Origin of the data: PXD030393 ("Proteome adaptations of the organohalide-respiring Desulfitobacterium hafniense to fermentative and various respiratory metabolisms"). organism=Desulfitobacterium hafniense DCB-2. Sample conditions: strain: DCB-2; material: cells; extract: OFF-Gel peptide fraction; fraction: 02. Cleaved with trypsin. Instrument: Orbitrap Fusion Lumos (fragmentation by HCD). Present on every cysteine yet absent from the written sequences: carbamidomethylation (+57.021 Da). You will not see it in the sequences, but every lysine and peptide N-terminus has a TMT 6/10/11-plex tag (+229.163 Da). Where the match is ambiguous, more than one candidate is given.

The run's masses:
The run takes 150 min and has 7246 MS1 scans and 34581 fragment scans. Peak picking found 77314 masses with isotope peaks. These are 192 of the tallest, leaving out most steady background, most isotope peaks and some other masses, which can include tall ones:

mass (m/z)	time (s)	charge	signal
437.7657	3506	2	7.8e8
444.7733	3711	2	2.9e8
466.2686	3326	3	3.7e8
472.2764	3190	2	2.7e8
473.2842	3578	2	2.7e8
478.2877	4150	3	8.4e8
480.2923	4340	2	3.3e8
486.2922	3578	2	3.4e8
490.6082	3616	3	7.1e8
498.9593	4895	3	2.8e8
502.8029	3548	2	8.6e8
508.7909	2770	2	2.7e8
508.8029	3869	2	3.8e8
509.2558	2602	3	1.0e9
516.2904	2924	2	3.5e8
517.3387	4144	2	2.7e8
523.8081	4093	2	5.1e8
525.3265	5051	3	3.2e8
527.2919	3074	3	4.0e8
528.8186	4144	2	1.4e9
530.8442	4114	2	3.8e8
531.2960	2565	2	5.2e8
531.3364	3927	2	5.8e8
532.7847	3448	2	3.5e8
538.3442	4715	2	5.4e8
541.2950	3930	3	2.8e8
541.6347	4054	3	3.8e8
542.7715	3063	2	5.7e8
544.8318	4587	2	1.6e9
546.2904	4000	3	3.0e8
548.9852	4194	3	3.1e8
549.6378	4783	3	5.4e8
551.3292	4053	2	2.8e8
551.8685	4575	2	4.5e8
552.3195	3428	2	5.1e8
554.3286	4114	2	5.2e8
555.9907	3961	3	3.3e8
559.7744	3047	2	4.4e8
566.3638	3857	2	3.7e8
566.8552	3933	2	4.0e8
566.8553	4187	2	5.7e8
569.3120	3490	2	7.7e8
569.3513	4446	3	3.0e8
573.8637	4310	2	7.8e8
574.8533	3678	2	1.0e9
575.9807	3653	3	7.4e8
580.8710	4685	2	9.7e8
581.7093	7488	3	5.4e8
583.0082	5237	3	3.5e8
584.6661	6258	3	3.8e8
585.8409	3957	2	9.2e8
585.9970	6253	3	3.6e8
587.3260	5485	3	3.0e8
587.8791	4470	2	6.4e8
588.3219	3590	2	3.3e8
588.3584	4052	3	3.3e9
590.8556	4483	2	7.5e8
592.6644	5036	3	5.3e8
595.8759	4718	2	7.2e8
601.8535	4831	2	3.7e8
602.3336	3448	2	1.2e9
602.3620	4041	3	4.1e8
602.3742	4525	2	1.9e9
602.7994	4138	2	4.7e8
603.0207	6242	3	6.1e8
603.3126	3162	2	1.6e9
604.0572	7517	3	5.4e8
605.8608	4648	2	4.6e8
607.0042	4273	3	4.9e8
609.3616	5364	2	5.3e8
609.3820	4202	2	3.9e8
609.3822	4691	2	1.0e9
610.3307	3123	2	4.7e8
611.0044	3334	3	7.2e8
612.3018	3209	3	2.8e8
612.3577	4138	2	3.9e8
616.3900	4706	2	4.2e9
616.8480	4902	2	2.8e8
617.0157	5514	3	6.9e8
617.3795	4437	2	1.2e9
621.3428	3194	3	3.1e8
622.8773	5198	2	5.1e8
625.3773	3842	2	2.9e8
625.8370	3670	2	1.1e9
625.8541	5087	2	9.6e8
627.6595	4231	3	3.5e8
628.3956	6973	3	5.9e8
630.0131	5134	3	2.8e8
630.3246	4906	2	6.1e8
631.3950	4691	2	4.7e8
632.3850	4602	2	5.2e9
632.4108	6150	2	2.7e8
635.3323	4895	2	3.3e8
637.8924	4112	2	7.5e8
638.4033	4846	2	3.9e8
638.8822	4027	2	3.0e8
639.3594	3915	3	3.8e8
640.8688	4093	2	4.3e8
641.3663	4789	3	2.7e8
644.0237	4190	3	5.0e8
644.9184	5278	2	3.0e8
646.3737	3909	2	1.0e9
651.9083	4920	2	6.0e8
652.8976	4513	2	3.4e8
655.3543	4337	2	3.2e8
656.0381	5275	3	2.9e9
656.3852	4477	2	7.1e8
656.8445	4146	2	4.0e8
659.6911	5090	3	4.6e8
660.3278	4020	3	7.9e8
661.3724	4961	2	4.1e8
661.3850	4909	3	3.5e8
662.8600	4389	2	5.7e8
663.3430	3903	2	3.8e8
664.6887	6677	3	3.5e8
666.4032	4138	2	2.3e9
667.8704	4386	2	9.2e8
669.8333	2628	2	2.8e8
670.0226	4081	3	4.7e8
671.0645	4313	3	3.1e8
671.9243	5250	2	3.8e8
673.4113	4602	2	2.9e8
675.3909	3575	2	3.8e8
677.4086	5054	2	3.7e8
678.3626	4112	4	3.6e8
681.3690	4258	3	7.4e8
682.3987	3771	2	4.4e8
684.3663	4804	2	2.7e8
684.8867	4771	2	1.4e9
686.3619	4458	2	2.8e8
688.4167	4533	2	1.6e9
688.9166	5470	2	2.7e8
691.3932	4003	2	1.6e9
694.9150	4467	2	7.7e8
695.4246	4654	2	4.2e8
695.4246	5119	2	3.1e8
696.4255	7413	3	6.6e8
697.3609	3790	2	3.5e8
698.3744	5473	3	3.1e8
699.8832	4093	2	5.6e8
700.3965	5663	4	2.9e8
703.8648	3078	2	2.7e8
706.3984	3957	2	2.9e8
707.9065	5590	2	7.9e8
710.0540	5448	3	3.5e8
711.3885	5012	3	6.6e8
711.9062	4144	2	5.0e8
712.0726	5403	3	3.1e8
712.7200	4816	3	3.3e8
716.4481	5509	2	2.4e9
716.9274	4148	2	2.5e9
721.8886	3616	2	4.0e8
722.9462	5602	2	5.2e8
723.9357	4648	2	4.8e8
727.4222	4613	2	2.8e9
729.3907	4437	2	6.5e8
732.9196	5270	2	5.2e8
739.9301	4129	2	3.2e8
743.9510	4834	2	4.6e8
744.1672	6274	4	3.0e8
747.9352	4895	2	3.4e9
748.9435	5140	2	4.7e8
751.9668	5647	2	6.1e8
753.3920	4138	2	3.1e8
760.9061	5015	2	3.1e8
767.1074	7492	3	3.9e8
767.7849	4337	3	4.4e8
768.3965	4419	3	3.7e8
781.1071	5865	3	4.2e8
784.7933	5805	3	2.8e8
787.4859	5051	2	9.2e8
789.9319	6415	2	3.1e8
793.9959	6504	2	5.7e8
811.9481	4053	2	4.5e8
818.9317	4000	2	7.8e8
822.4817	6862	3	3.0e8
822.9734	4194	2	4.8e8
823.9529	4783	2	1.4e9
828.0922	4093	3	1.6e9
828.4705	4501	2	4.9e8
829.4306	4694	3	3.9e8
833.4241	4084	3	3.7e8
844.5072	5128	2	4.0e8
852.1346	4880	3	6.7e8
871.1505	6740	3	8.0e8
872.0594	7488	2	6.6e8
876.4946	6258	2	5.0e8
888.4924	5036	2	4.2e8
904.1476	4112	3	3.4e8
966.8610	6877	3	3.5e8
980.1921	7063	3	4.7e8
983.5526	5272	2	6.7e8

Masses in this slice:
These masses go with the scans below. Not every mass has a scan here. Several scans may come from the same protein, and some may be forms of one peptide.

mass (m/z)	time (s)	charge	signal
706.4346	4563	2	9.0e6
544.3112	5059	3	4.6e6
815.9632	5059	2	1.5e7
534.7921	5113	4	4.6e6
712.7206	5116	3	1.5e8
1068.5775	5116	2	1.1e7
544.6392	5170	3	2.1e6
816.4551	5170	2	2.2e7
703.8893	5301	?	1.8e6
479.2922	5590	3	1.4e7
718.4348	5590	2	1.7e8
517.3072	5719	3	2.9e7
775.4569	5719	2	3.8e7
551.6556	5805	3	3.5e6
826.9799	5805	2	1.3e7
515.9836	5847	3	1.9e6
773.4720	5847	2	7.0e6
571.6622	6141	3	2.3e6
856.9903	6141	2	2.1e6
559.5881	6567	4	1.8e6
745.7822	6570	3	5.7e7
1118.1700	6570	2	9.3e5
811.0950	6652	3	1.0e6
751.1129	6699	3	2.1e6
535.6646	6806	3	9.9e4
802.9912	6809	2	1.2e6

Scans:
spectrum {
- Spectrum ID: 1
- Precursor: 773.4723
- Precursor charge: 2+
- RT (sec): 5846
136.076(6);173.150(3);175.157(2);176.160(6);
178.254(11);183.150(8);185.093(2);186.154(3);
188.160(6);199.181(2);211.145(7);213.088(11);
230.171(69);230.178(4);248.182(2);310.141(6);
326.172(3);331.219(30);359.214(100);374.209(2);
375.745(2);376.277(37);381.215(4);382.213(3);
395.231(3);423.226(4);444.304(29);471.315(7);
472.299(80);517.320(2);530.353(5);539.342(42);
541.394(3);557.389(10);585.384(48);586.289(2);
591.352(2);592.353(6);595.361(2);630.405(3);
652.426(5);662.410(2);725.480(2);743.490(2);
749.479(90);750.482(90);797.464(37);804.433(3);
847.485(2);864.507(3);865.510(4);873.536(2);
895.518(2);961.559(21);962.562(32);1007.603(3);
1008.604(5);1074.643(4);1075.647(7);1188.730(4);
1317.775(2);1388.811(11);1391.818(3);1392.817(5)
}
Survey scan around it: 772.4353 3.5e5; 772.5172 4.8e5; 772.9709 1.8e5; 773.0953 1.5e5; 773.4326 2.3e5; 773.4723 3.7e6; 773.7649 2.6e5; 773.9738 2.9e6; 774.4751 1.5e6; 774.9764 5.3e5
Candidates, best first: {"EILPDPIYK": "near certain"}
Protein: Small ribosomal subunit protein uS7 (rpsG, B8G1W2)
Ions assigned: immonium Y (136.076) | int(LP-CO) (183.150) | int(PD-CO) (185.093) | int(LP) (211.145) | int(PD) (213.088) | cleaved tag (230.171) | int(PDP) (310.141) | int(LPD) (326.172) | a1+ (331.219) | b1+ (359.214) | int(PIY) (374.209) | y1+ (376.277) | int(LPDP) (423.226) | a2+ (444.304) | b2+ (472.299) | y2+ (539.342) | a3+ (557.389) | b3+ (585.384) | int(PDPIY) (586.289) | y3+ (652.426) | y4+ (749.479) | b5+ (797.464) | y5-NH3+ (847.485) | y5+ (864.507) | y6+ (961.559) | b7+ (1007.603) | y7+ (1074.643)

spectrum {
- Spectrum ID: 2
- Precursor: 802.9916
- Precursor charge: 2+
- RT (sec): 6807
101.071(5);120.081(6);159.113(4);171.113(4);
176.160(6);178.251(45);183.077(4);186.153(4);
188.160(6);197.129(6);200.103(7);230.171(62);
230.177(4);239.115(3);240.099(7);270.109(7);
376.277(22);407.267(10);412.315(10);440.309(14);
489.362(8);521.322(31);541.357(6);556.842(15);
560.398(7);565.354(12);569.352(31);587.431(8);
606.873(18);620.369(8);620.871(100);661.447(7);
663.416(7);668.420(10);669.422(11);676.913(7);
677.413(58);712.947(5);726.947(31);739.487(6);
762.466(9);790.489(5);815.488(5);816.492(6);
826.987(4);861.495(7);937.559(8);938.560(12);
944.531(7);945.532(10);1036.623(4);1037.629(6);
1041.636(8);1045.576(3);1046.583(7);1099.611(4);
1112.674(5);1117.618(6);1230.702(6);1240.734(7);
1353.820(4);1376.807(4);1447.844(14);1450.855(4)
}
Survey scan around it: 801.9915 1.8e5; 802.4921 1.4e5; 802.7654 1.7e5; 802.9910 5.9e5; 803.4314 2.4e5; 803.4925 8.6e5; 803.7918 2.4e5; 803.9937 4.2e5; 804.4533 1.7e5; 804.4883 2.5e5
Candidates, best first: {"PIEVFETALK": "near certain"}
Protein: Small ribosomal subunit protein uS7 (rpsG, B8G1W2)
Ions assigned: immonium F (120.081) | cleaved tag (230.171) | y1+ (376.277) | a2+ (412.315) | b2+ (440.309) | y2+ (489.362) | a3+ (541.357) | y3+ (560.398) | b3+ (569.352) | y4+ (661.447) | b4+ (668.420) | y5+ (790.489) | b5+ (815.488) | y6+ (937.559) | b6+ (944.531) | y7+ (1036.623) | b7+ (1045.576)

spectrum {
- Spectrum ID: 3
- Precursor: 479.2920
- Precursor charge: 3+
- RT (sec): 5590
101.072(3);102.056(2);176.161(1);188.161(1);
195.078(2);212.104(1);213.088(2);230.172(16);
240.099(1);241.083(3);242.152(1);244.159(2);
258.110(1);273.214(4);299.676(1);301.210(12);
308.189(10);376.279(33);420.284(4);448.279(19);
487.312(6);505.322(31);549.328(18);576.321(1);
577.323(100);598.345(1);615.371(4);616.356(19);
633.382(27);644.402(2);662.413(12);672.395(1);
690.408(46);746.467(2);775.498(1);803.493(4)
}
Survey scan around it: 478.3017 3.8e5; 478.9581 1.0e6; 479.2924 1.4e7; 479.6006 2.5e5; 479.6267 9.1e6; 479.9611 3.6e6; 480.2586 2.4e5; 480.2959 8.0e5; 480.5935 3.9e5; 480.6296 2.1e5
Candidates, best first: {"AFELIQEK": "near certain"}
Protein: Small ribosomal subunit protein uS7 (rpsG, B8G1W2)
Ions assigned: immonium Q (101.072) | immonium E (102.056) | cleaved tag (230.172) | int(QE-H2O) (240.099) | int(IQ) (242.152) | y2-H2O++ (244.159) | int(QE) (258.110) | a1+ (273.214) | b1+ (301.210) | y3-H2O++ (308.189) | y1+ (376.279) | a2+ (420.284) | b2+ (448.279) | y2-H2O+ (487.312) | y2+ (505.322) | a3+ (549.328) | b3+ (577.323) | y3-H2O+ (615.371) | y3-NH3+ (616.356) | y3+ (633.382) | a4+ (662.413) | b4-H2O+ (672.395) | b4+ (690.408) | y4+ (746.467) | a5+ (775.498) | b5+ (803.493)

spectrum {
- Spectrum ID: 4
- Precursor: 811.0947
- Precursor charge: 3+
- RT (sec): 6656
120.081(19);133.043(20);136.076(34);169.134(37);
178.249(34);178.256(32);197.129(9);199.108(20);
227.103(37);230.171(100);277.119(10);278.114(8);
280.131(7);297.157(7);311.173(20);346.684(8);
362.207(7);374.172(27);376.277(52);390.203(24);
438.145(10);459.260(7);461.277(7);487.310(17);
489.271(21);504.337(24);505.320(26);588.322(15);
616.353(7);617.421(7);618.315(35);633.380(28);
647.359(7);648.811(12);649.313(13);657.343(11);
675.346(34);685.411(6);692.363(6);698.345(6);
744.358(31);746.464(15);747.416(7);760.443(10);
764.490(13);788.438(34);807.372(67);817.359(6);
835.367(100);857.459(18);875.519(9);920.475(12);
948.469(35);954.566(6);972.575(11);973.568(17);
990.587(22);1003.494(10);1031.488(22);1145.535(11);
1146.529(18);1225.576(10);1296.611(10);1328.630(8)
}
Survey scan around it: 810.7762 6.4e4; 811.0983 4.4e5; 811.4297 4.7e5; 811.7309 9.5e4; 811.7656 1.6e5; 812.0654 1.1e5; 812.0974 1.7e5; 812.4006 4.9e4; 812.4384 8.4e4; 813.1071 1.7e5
Compared with scan 3, the neutral mass is about 995.41 Da heavier. Recurring here: that scan's y1+, y2+, y3+ and y4+. Moved by the same mass: that scan's b1+ to 1296.611 (b10+ here).
Candidates, best first: {"GTAESICYNAFELIQEK": "near certain"}
Protein: Small ribosomal subunit protein uS7 (rpsG, B8G1W2)
Ions assigned: immonium F (120.081) | immonium C(cam) (133.043) | immonium Y (136.076) | cleaved tag (230.171) | y1+ (376.277) | int(FEL) (390.203) | int(CYN) (438.145) | y2-H2O+ (487.310) | y2+ (505.320) | b4+ (588.322) | y3-NH3+ (616.353) | y3+ (633.380) | b5-H2O+ (657.343) | y4+ (746.464) | a6+ (760.443) | b6+ (788.438) | a7+ (920.475) | b7+ (948.469) | b9+ (1225.576) | b10+ (1296.611)

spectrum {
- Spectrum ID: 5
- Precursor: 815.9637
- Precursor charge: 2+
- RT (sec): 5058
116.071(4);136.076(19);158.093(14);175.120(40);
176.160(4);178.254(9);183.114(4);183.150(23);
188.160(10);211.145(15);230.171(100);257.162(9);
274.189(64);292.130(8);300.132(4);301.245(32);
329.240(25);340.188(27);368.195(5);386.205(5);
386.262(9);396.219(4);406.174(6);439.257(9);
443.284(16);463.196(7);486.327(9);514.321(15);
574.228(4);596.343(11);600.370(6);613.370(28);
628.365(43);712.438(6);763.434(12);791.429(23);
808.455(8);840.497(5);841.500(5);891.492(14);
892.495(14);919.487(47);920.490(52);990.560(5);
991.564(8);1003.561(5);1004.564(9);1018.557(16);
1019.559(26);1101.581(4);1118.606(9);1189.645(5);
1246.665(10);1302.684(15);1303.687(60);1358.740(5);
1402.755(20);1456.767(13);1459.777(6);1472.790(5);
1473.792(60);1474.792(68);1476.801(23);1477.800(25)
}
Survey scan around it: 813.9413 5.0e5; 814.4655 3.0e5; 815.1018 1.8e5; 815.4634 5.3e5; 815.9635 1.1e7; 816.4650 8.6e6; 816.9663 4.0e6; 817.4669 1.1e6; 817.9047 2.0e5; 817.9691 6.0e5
Candidates, best first: {"VGGANYQVPIEVR": "near certain"}
Protein: Small ribosomal subunit protein uS7 (rpsG, B8G1W2)
Ions assigned: immonium Y (136.076) | y1-NH3+ (158.093) | y1+ (175.120) | cleaved tag (230.171) | y2-NH3+ (257.162) | y2+ (274.189) | int(GGAN) (300.132) | a1+ (301.245) | b1+ (329.240) | int(PIE) (340.188) | y3-NH3+ (386.205) | b2+ (386.262) | int(NYQ) (406.174) | int(VPIE) (439.257) | b3+ (443.284) | a4+ (486.327) | b4+ (514.321) | y5-NH3+ (596.343) | a5+ (600.370) | y5+ (613.370) | b5+ (628.365) | y6+ (712.438) | a6+ (763.434) | b6+ (791.429) | y7+ (840.497) | y7+ 13C (841.500) | a7+ (891.492) | a7+ 13C (892.495) | b7+ (919.487) | b7+ 13C (920.490) | a8+ (990.560) | y8+ (1003.561) | b8+ (1018.557) | y12+ (1302.684)

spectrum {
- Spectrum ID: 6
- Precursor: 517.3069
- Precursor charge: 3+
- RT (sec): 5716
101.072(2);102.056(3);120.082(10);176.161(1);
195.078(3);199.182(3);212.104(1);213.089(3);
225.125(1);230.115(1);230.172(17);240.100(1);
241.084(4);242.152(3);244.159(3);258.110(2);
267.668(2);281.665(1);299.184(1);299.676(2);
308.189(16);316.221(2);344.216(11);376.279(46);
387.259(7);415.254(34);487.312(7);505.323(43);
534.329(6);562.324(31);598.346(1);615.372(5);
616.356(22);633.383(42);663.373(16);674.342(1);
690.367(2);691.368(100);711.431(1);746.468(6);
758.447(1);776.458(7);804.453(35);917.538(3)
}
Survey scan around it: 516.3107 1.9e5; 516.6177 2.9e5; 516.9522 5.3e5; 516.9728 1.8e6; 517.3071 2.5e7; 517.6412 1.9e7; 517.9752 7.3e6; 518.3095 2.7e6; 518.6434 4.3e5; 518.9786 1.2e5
Against scan 3, the neutral mass is about 114.04 Da heavier. The peaks in common include that scan's y1+, y2+, y3+ and y4+. Moved by the same mass: that scan's b1+ to 415.254 (b2+ here), b2+ to 562.324 (b3+ here), b3+ to 691.368 (b4+ here), b4+ to 804.453 (b5+ here), b5+ to 917.538 (b6+ here).
Candidates, best first: {"NAFELIQEK": "near certain"}
Protein: Small ribosomal subunit protein uS7 (rpsG, B8G1W2)
Ions assigned: immonium Q (101.072) | immonium E (102.056) | immonium F (120.082) | int(QE-CO) (230.115) | cleaved tag (230.172) | int(QE-H2O) (240.100) | int(IQ) (242.152) | y2-H2O++ (244.159) | int(QE) (258.110) | y3-H2O++ (308.189) | a1+ (316.221) | b1+ (344.216) | y1+ (376.279) | a2+ (387.259) | b2+ (415.254) | y2-H2O+ (487.312) | y2+ (505.323) | a3+ (534.329) | b3+ (562.324) | y3-H2O+ (615.372) | y3-NH3+ (616.356) | y3+ (633.383) | a4+ (663.373) | b4-NH3+ (674.342) | b4+ (691.368) | y4+ (746.468) | a5+ (776.458) | b5+ (804.453) | b6+ (917.538)

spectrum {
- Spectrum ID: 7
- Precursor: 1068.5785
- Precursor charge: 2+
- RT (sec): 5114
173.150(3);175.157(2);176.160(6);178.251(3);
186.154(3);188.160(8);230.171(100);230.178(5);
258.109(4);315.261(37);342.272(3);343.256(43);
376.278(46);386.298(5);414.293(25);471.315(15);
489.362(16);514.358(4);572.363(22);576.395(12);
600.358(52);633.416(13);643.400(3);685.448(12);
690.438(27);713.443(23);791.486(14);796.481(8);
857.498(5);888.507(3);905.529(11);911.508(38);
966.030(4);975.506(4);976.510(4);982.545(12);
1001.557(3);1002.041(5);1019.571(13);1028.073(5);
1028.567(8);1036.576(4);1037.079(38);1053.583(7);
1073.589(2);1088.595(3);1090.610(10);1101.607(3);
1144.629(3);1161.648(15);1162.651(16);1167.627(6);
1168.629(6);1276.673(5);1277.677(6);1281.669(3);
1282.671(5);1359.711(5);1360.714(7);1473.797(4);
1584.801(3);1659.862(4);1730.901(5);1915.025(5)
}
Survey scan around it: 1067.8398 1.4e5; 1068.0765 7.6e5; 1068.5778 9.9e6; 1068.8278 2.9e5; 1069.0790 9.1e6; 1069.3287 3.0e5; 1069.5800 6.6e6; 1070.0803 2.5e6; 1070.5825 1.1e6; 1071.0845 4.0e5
Candidates, best first: {"IAGELM[+15.9949]DAANNTGGSIK": "near certain"}
Protein: Small ribosomal subunit protein uS7 (rpsG, B8G1W2)
Ions assigned: cleaved tag (230.171) | int(AGE) (258.109) | a1+ (315.261) | b1+ (343.256) | y1+ (376.278) | a2+ (386.298) | b2+ (414.293) | b3+ (471.315) | y2+ (489.362) | a4+ (572.363) | y3+ (576.395) | b4+ (600.358) | y4+ (633.416) | a5+ (685.448) | y5+ (690.438) | b5+ (713.443) | y6+ (791.486) | b6-CH4SO+ (796.481) | y7-NH3+ (888.507) | y7+ (905.529) | b7-CH4SO+ (911.508) | b7+ (975.506) | b7+ 13C (976.510) | b8-CH4SO+ (982.545) | y8-H2O+ (1001.557) | y8+ (1019.571) | p-CH4SO++ (1036.576) | b9-CH4SO+ (1053.583) | y9-NH3+ (1073.589) | y9+ (1090.610) | y10-NH3+ (1144.629) | y10+ (1161.648) | y10+ 13C (1162.651) | b10-CH4SO+ (1167.627) | b10-CH4SO+ 13C (1168.629) | y11+ (1276.673) | y11+ 13C (1277.677) | b11-CH4SO+ (1281.669) | y12-CH4SO+ (1359.711) | y12-CH4SO+ 13C (1360.714)

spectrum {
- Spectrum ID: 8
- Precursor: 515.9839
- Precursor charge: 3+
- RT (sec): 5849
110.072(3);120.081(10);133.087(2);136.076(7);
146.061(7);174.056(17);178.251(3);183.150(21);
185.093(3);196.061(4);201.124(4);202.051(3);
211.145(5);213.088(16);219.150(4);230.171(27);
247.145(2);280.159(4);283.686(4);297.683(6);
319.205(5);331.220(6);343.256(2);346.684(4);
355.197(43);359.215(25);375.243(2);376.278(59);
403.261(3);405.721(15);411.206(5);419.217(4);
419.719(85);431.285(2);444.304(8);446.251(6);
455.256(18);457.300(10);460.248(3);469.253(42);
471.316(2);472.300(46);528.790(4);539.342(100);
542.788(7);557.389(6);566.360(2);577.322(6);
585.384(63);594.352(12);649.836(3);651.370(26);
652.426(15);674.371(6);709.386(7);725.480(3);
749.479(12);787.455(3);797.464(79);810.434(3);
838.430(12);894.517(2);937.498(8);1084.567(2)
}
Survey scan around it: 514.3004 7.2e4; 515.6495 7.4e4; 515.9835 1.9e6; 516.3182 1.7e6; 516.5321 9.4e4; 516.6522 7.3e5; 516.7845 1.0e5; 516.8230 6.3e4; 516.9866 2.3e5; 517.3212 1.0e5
The same neutral mass as scan 1, in a different charge state and at about the same time. Recurring here: scan 1's b1+, b2+, b3+, b5+, y1+, y2+, y3+ and y4+.
Candidates, best first: {"EILPDPIYK": "near certain"}
Protein: Small ribosomal subunit protein uS7 (rpsG, B8G1W2)
Ions assigned: immonium Y (136.076) | int(LP-CO) (183.150) | int(PD-CO) (185.093) | int(LP) (211.145) | int(PD) (213.088) | cleaved tag (230.171) | a1+ (331.220) | b1+ (359.215) | y4++ (375.243) | y1+ (376.278) | a2+ (444.304) | b2+ (472.300) | y2+ (539.342) | a3+ (557.389) | b3+ (585.384) | y3+ (652.426) | y4+ (749.479) | b5+ (797.464) | b6+ (894.517)

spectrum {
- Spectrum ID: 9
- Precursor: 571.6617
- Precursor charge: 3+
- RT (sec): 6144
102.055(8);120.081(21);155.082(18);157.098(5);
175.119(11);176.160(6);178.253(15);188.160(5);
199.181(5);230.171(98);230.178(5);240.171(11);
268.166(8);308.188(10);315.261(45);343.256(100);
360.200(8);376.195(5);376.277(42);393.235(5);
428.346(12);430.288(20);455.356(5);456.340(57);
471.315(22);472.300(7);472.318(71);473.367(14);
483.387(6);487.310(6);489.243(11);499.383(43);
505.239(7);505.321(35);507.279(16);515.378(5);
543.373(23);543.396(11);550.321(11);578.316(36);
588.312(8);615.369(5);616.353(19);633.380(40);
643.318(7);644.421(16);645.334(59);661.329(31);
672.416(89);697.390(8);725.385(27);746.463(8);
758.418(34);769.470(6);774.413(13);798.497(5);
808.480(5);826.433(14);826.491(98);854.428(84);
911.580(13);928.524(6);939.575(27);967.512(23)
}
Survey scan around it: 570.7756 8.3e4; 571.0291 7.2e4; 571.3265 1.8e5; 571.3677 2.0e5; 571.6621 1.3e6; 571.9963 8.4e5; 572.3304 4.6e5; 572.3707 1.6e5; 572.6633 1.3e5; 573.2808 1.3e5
Compared with scan 6, this peptide measures about 163.06 Da heavier. Shared peaks include scan 6's y1+, y2+, y3+ and y4+. Shifted by that mass: that scan's b1+ to 507.279 (b2+ here), b2+ to 578.316 (b3+ here), b3+ to 725.385 (b4+ here), b4+ to 854.428 (b5+ here), b5+ to 967.512 (b6+ here).
Candidates, best first: {"YNAFELIQEK": "near certain"}
Protein: Small ribosomal subunit protein uS7 (rpsG, B8G1W2)
Ions assigned: immonium E (102.055) | immonium F (120.081) | cleaved tag (230.171) | y3-H2O++ (308.188) | y1+ (376.277) | b1+ (393.235) | y2-H2O+ (487.310) | y2+ (505.321) | b2+ (507.279) | a3+ (550.321) | b3+ (578.316) | y3-H2O+ (615.369) | y3-NH3+ (616.353) | y3+ (633.380) | a4+ (697.390) | b4+ (725.385) | y4+ (746.463) | a5+ (826.433) | b5+ (854.428) | b6+ (967.512)

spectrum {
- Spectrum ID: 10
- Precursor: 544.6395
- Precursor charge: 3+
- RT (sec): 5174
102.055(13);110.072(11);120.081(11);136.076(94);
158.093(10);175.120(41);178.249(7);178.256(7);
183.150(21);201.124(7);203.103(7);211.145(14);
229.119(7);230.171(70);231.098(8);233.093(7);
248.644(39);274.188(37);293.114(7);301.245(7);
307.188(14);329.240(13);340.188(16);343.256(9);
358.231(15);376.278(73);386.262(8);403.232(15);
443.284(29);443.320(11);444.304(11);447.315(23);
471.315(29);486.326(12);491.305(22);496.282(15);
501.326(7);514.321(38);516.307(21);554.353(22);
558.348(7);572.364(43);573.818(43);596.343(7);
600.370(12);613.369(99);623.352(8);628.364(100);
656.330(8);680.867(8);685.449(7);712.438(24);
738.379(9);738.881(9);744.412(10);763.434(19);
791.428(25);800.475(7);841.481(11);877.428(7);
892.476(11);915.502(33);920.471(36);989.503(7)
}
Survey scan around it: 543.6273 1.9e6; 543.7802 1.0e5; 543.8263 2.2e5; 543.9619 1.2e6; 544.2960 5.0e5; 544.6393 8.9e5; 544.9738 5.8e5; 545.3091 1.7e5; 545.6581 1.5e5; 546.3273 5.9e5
Against scan 5, this peptide measures about 0.98 Da heavier. Recurring here: that scan's b3+, b4+, b5+, b6+, y1+, y2+, y5+ and y6+. Moved by the same mass: that scan's b7+ to 920.471, y7+ to 841.481.
Candidates, best first: {"VGGANYQ[+0.9840]VPIEVR": "near certain"}
Protein: Small ribosomal subunit protein uS7 (rpsG, B8G1W2)
Ions assigned: immonium E (102.055) | immonium Y (136.076) | y1-NH3+ (158.093) | y1+ (175.120) | int(PI-CO) (183.150) | int(Q[+0.9840]V-CO) (201.124) | int(PI) (211.145) | int(Q[+0.9840]V) (229.119) | cleaved tag (230.171) | y2+ (274.188) | int(YQ[+0.9840]) (293.114) | a1+ (301.245) | y5++ (307.188) | b1+ (329.240) | int(PIE) (340.188) | b2+ (386.262) | y3+ (403.232) | b3+ (443.284) | a4+ (486.326) | b4+ (514.321) | y5-NH3+ (596.343) | a5+ (600.370) | y5+ (613.369) | b5+ (628.364) | y6+ (712.438) | a6+ (763.434) | b6+ (791.428) | y7+ (841.481) | a7+ (892.476) | b7+ (920.471)

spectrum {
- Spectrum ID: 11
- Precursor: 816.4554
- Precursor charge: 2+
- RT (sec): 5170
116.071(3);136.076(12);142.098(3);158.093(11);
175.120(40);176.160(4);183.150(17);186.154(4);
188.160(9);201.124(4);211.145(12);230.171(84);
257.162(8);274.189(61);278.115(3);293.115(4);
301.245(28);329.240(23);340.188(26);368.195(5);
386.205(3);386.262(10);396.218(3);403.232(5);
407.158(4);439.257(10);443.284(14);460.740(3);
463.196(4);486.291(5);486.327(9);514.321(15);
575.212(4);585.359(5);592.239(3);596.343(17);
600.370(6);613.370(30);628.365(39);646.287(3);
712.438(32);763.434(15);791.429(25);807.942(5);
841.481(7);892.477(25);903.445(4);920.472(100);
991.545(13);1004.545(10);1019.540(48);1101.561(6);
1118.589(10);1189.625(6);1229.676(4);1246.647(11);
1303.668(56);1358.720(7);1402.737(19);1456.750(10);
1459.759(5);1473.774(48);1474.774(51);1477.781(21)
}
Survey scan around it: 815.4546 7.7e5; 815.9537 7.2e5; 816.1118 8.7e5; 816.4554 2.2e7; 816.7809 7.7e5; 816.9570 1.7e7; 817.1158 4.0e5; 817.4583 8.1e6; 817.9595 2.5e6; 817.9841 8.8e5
Same neutral mass as scan 10, at another charge and at about the same time. Recurring here: scan 10's b6+, b7+, y1+, y2+, y3+, y5+, y6+ and y7+.
Candidates, best first: {"VGGANYQ[+0.9840]VPIEVR": "near certain"}
Protein: Small ribosomal subunit protein uS7 (rpsG, B8G1W2)
Ions assigned: immonium Y (136.076) | y1-NH3+ (158.093) | y1+ (175.120) | int(PI-CO) (183.150) | int(PI) (211.145) | cleaved tag (230.171) | y2-NH3+ (257.162) | y2+ (274.189) | int(NY) (278.115) | int(YQ[+0.9840]) (293.115) | a1+ (301.245) | b1+ (329.240) | int(PIE) (340.188) | y3-NH3+ (386.205) | b2+ (386.262) | y3+ (403.232) | int(NYQ[+0.9840]) (407.158) | int(Q[+0.9840]VPI) (439.257) | b3+ (443.284) | a4+ (486.327) | b4+ (514.321) | y5-NH3+ (596.343) | a5+ (600.370) | y5+ (613.370) | b5+ (628.365) | y6+ (712.438) | a6+ (763.434) | b6+ (791.429) | p-NH3++ (807.942) | y7+ (841.481) | a7+ (892.477) | b7-NH3+ (903.445) | b7+ (920.472) | a8+ (991.545) | y8+ (1004.545) | b8+ (1019.540) | y9-NH3+ (1101.561) | y9+ (1118.589) | y10+ (1189.625) | b10+ (1229.676) | y11+ (1246.647) | y12+ (1303.668) | b11+ (1358.720)

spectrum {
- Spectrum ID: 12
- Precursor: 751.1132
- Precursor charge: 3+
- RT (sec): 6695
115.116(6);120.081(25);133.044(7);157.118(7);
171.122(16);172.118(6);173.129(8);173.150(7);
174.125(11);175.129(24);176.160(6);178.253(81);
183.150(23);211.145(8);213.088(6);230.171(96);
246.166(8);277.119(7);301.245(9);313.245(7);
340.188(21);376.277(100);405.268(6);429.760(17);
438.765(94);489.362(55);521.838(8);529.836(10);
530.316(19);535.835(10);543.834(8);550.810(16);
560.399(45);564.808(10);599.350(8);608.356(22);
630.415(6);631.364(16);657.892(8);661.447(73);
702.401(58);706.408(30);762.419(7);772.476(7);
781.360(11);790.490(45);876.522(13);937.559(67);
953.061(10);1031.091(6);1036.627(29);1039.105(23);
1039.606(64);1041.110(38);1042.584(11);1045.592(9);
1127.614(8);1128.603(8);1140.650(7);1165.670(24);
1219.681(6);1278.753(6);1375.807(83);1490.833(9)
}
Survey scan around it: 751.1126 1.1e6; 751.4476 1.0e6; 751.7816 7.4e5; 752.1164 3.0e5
Candidates, best first: no reliable match

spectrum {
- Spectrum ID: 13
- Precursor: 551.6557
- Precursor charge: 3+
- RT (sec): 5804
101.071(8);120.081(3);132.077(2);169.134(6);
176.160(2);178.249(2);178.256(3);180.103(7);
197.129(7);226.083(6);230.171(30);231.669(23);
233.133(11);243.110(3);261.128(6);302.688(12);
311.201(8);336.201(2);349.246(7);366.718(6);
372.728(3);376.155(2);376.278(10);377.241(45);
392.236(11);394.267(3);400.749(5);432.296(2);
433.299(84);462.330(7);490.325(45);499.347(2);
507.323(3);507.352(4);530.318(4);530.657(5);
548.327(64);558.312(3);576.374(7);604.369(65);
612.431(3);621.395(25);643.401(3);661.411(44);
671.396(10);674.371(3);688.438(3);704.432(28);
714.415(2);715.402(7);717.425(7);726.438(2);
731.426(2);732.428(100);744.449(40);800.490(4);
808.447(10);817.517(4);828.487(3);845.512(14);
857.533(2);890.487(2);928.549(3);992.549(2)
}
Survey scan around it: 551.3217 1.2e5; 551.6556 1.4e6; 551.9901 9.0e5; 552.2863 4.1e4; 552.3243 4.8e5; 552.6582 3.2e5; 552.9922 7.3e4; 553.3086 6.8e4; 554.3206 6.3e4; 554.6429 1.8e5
Candidates, best first: {"FINQIM[+15.9949]LDGK": "near certain"}
Protein: Small ribosomal subunit protein uS7 (rpsG, B8G1W2)
Ions assigned: immonium Q (101.071) | immonium F (120.081) | cleaved tag (230.171) | int(IM[+15.9949]-CO) (233.133) | int(NQ) (243.110) | int(IM[+15.9949]) (261.128) | a1+ (349.246) | int(M[+15.9949]LD) (376.155) | y1+ (376.278) | b1+ (377.241) | y2+ (433.299) | a2+ (462.330) | b2+ (490.325) | y3-H2O+ (530.318) | y3+ (548.327) | a3+ (576.374) | b3+ (604.369) | y4-H2O+ (643.401) | y4+ (661.411) | a4+ (704.432) | b4-H2O+ (714.415) | b4-NH3+ (715.402) | b4+ (732.428) | y5-CH4SO+ (744.449) | y5+ (808.447) | a5+ (817.517) | b5-NH3+ (828.487) | b5+ (845.512) | y6-CH4SO+ (857.533) | b6-CH4SO+ (928.549) | b6+ (992.549)

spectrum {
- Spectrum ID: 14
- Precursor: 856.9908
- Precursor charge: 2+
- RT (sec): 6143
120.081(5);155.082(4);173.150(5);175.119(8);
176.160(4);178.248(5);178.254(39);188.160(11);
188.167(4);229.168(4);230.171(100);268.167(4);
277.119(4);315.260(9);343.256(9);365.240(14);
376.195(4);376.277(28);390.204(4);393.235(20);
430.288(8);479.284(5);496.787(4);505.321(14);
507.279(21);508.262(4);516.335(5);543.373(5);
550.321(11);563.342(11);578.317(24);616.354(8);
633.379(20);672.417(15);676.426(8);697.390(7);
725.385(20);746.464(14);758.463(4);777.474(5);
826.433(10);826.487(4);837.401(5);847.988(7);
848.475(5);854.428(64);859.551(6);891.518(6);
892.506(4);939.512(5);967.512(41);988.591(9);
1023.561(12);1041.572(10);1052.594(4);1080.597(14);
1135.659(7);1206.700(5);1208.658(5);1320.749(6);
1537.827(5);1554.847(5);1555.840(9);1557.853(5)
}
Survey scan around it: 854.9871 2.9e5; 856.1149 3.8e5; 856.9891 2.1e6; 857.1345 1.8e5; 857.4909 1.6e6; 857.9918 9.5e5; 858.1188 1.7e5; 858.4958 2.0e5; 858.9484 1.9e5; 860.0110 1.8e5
Same neutral mass as scan 9, in a different charge state and at about the same time. Shared peaks include that scan's b3+, b4+, b5+, b6+, y1+, y2+, y3+ and y4+.
Candidates, best first: {"YNAFELIQEK": "near certain"}
Protein: Small ribosomal subunit protein uS7 (rpsG, B8G1W2)
Ions assigned: immonium F (120.081) | cleaved tag (230.171) | int(FE) (277.119) | a1+ (365.240) | y1+ (376.277) | int(FEL) (390.204) | b1+ (393.235) | a2+ (479.284) | y2+ (505.321) | b2+ (507.279) | a3+ (550.321) | b3+ (578.317) | y3-NH3+ (616.354) | y3+ (633.379) | a4+ (697.390) | b4+ (725.385) | y4+ (746.464) | a5+ (826.433) | b5-NH3+ (837.401) | p-H2O++ (847.988) | p-NH3++ (848.475) | b5+ (854.428) | y5+ (859.551) | a6+ (939.512) | b6+ (967.512) | y6+ (988.591) | b7+ (1080.597) | y7+ (1135.659) | y8+ (1206.700) | b8+ (1208.658) | y9+ (1320.749)

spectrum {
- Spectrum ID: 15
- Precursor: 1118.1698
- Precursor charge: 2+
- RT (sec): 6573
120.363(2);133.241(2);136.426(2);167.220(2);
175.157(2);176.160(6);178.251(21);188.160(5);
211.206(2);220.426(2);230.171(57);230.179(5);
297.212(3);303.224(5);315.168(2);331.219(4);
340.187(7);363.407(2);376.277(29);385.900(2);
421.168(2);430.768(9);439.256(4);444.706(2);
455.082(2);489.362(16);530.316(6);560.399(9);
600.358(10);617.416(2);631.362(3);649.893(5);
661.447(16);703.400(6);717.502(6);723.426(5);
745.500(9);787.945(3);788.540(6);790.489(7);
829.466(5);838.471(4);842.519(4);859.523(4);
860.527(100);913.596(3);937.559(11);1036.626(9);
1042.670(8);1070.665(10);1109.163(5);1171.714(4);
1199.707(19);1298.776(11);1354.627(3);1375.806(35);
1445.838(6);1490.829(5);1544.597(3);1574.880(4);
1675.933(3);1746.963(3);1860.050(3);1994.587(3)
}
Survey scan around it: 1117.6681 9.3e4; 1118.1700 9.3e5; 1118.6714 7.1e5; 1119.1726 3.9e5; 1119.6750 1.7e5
Against scan 2, this peptide measures about 630.36 Da heavier. Shared peaks include that scan's y1+, y2+, y3+, y4+, y5+, y6+ and y7+. Moved by the same mass: that scan's b2+ to 1070.665 (b6+ here), b3+ to 1199.707 (b7+ here), b4+ to 1298.776 (b8+ here), b5+ to 1445.838 (b9+ here), b6+ to 1574.880 (b10+ here).
Candidates, best first: {"TGKDPIEVFETALK": "near certain"}
Protein: Small ribosomal subunit protein uS7 (rpsG, B8G1W2)
Ions assigned: cleaved tag (230.171) | a1+ (303.224) | b1+ (331.219) | int(PIE) (340.187) | y1+ (376.277) | int(PIEV) (439.256) | y2+ (489.362) | int(GKD) (530.316) | y3+ (560.399) | b7++ (600.358) | y9-NH3++ (631.362) | b8++ (649.893) | y4+ (661.447) | a3+ (717.502) | b9++ (723.426) | b3+ (745.500) | b10++ (787.945) | y5+ (790.489) | b11-H2O++ (829.466) | b11++ (838.471) | b4-H2O+ (842.519) | b4+ (860.527) | y6+ (937.559) | y7+ (1036.626) | a6+ (1042.670) | b6+ (1070.665) | p-H2O++ (1109.163) | a7+ (1171.714) | b7+ (1199.707) | b8+ (1298.776) | y10+ (1375.806) | b9+ (1445.838) | y11+ (1490.829) | b10+ (1574.880) | b11+ (1675.933) | b12+ (1746.963) | b13+ (1860.050)

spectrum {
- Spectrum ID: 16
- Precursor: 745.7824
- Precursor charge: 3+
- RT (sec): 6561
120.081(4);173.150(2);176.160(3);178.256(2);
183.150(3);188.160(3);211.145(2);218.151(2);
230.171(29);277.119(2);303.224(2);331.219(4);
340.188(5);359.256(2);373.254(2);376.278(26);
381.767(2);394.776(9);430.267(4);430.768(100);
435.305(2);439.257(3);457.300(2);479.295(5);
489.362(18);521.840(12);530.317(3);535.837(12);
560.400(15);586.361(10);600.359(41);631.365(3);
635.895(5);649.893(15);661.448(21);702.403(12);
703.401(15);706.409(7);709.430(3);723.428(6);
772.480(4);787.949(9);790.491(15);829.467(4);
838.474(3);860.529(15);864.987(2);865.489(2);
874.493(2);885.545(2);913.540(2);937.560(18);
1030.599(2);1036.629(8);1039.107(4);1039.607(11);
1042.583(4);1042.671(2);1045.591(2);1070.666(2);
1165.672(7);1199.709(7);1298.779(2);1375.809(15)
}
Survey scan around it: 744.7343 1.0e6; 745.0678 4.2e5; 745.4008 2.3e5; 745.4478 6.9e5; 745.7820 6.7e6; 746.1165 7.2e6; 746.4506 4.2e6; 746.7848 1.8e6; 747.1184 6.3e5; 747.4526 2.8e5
The same neutral mass as scan 15, in a different charge state and at about the same time. Recurring here: scan 15's y1+, y2+, y3+, y4+, y5+, y6+, y7+ and y10+.
Candidates, best first: {"TGKDPIEVFETALK": "near certain"}
Protein: Small ribosomal subunit protein uS7 (rpsG, B8G1W2)
Ions assigned: immonium F (120.081) | int(PI-CO) (183.150) | int(PI) (211.145) | cleaved tag (230.171) | int(FE) (277.119) | a1+ (303.224) | b1+ (331.219) | int(PIE) (340.188) | b3++ (373.254) | y1+ (376.278) | b4++ (430.768) | int(PIEV) (439.257) | b5++ (479.295) | y2+ (489.362) | int(GKD) (530.317) | b6++ (535.837) | y3+ (560.400) | b7++ (600.359) | y9-NH3++ (631.365) | b8++ (649.893) | y4+ (661.448) | b9++ (723.428) | y5-H2O+ (772.480) | b10++ (787.949) | y5+ (790.491) | b11-H2O++ (829.467) | b11++ (838.474) | b4+ (860.529) | b12-H2O++ (864.987) | b12-H2O++ 13C (865.489) | y6+ (937.560) | y7+ (1036.629) | a6+ (1042.671) | b6+ (1070.666) | y8+ (1165.672) | b7+ (1199.709) | b8+ (1298.779) | y10+ (1375.809)

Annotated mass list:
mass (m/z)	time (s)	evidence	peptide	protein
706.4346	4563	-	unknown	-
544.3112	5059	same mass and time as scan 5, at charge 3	VGGANYQVPIEVR	rpsG
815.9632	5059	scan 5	VGGANYQVPIEVR	rpsG
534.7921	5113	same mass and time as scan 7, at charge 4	IAGELM[+15.9949]DAANNTGGSIK	rpsG
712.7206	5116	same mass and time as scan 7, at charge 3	IAGELM[+15.9949]DAANNTGGSIK	rpsG
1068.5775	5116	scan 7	IAGELM[+15.9949]DAANNTGGSIK	rpsG
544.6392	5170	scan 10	VGGANYQ[+0.9840]VPIEVR	rpsG
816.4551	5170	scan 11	VGGANYQ[+0.9840]VPIEVR	rpsG
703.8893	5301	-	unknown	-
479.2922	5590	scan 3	AFELIQEK	rpsG
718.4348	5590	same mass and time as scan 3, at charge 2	AFELIQEK	rpsG
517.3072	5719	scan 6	NAFELIQEK	rpsG
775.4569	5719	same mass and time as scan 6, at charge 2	NAFELIQEK	rpsG
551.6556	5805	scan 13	FINQIM[+15.9949]LDGK	rpsG
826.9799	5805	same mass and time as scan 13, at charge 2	FINQIM[+15.9949]LDGK	rpsG
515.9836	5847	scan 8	EILPDPIYK	rpsG
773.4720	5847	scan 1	EILPDPIYK	rpsG
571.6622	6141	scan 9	YNAFELIQEK	rpsG
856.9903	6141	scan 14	YNAFELIQEK	rpsG
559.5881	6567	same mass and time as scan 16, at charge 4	TGKDPIEVFETALK	rpsG
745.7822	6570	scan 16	TGKDPIEVFETALK	rpsG
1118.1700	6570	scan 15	TGKDPIEVFETALK	rpsG
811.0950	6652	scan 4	GTAESICYNAFELIQEK	rpsG
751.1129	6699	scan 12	unknown	-
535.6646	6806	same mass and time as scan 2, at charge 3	PIEVFETALK	rpsG
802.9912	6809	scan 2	PIEVFETALK	rpsG

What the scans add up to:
- Scans 1, 2, 3, 4, 5, 6, 7, 8, 9, 10, 11, 13, 14, 15 and 16: 10 peptides of Small ribosomal subunit protein uS7 (rpsG, B8G1W2). These scans cover residues 11-19, 26-35, 37-67, 80-92 and 120-136 of its 156 residues.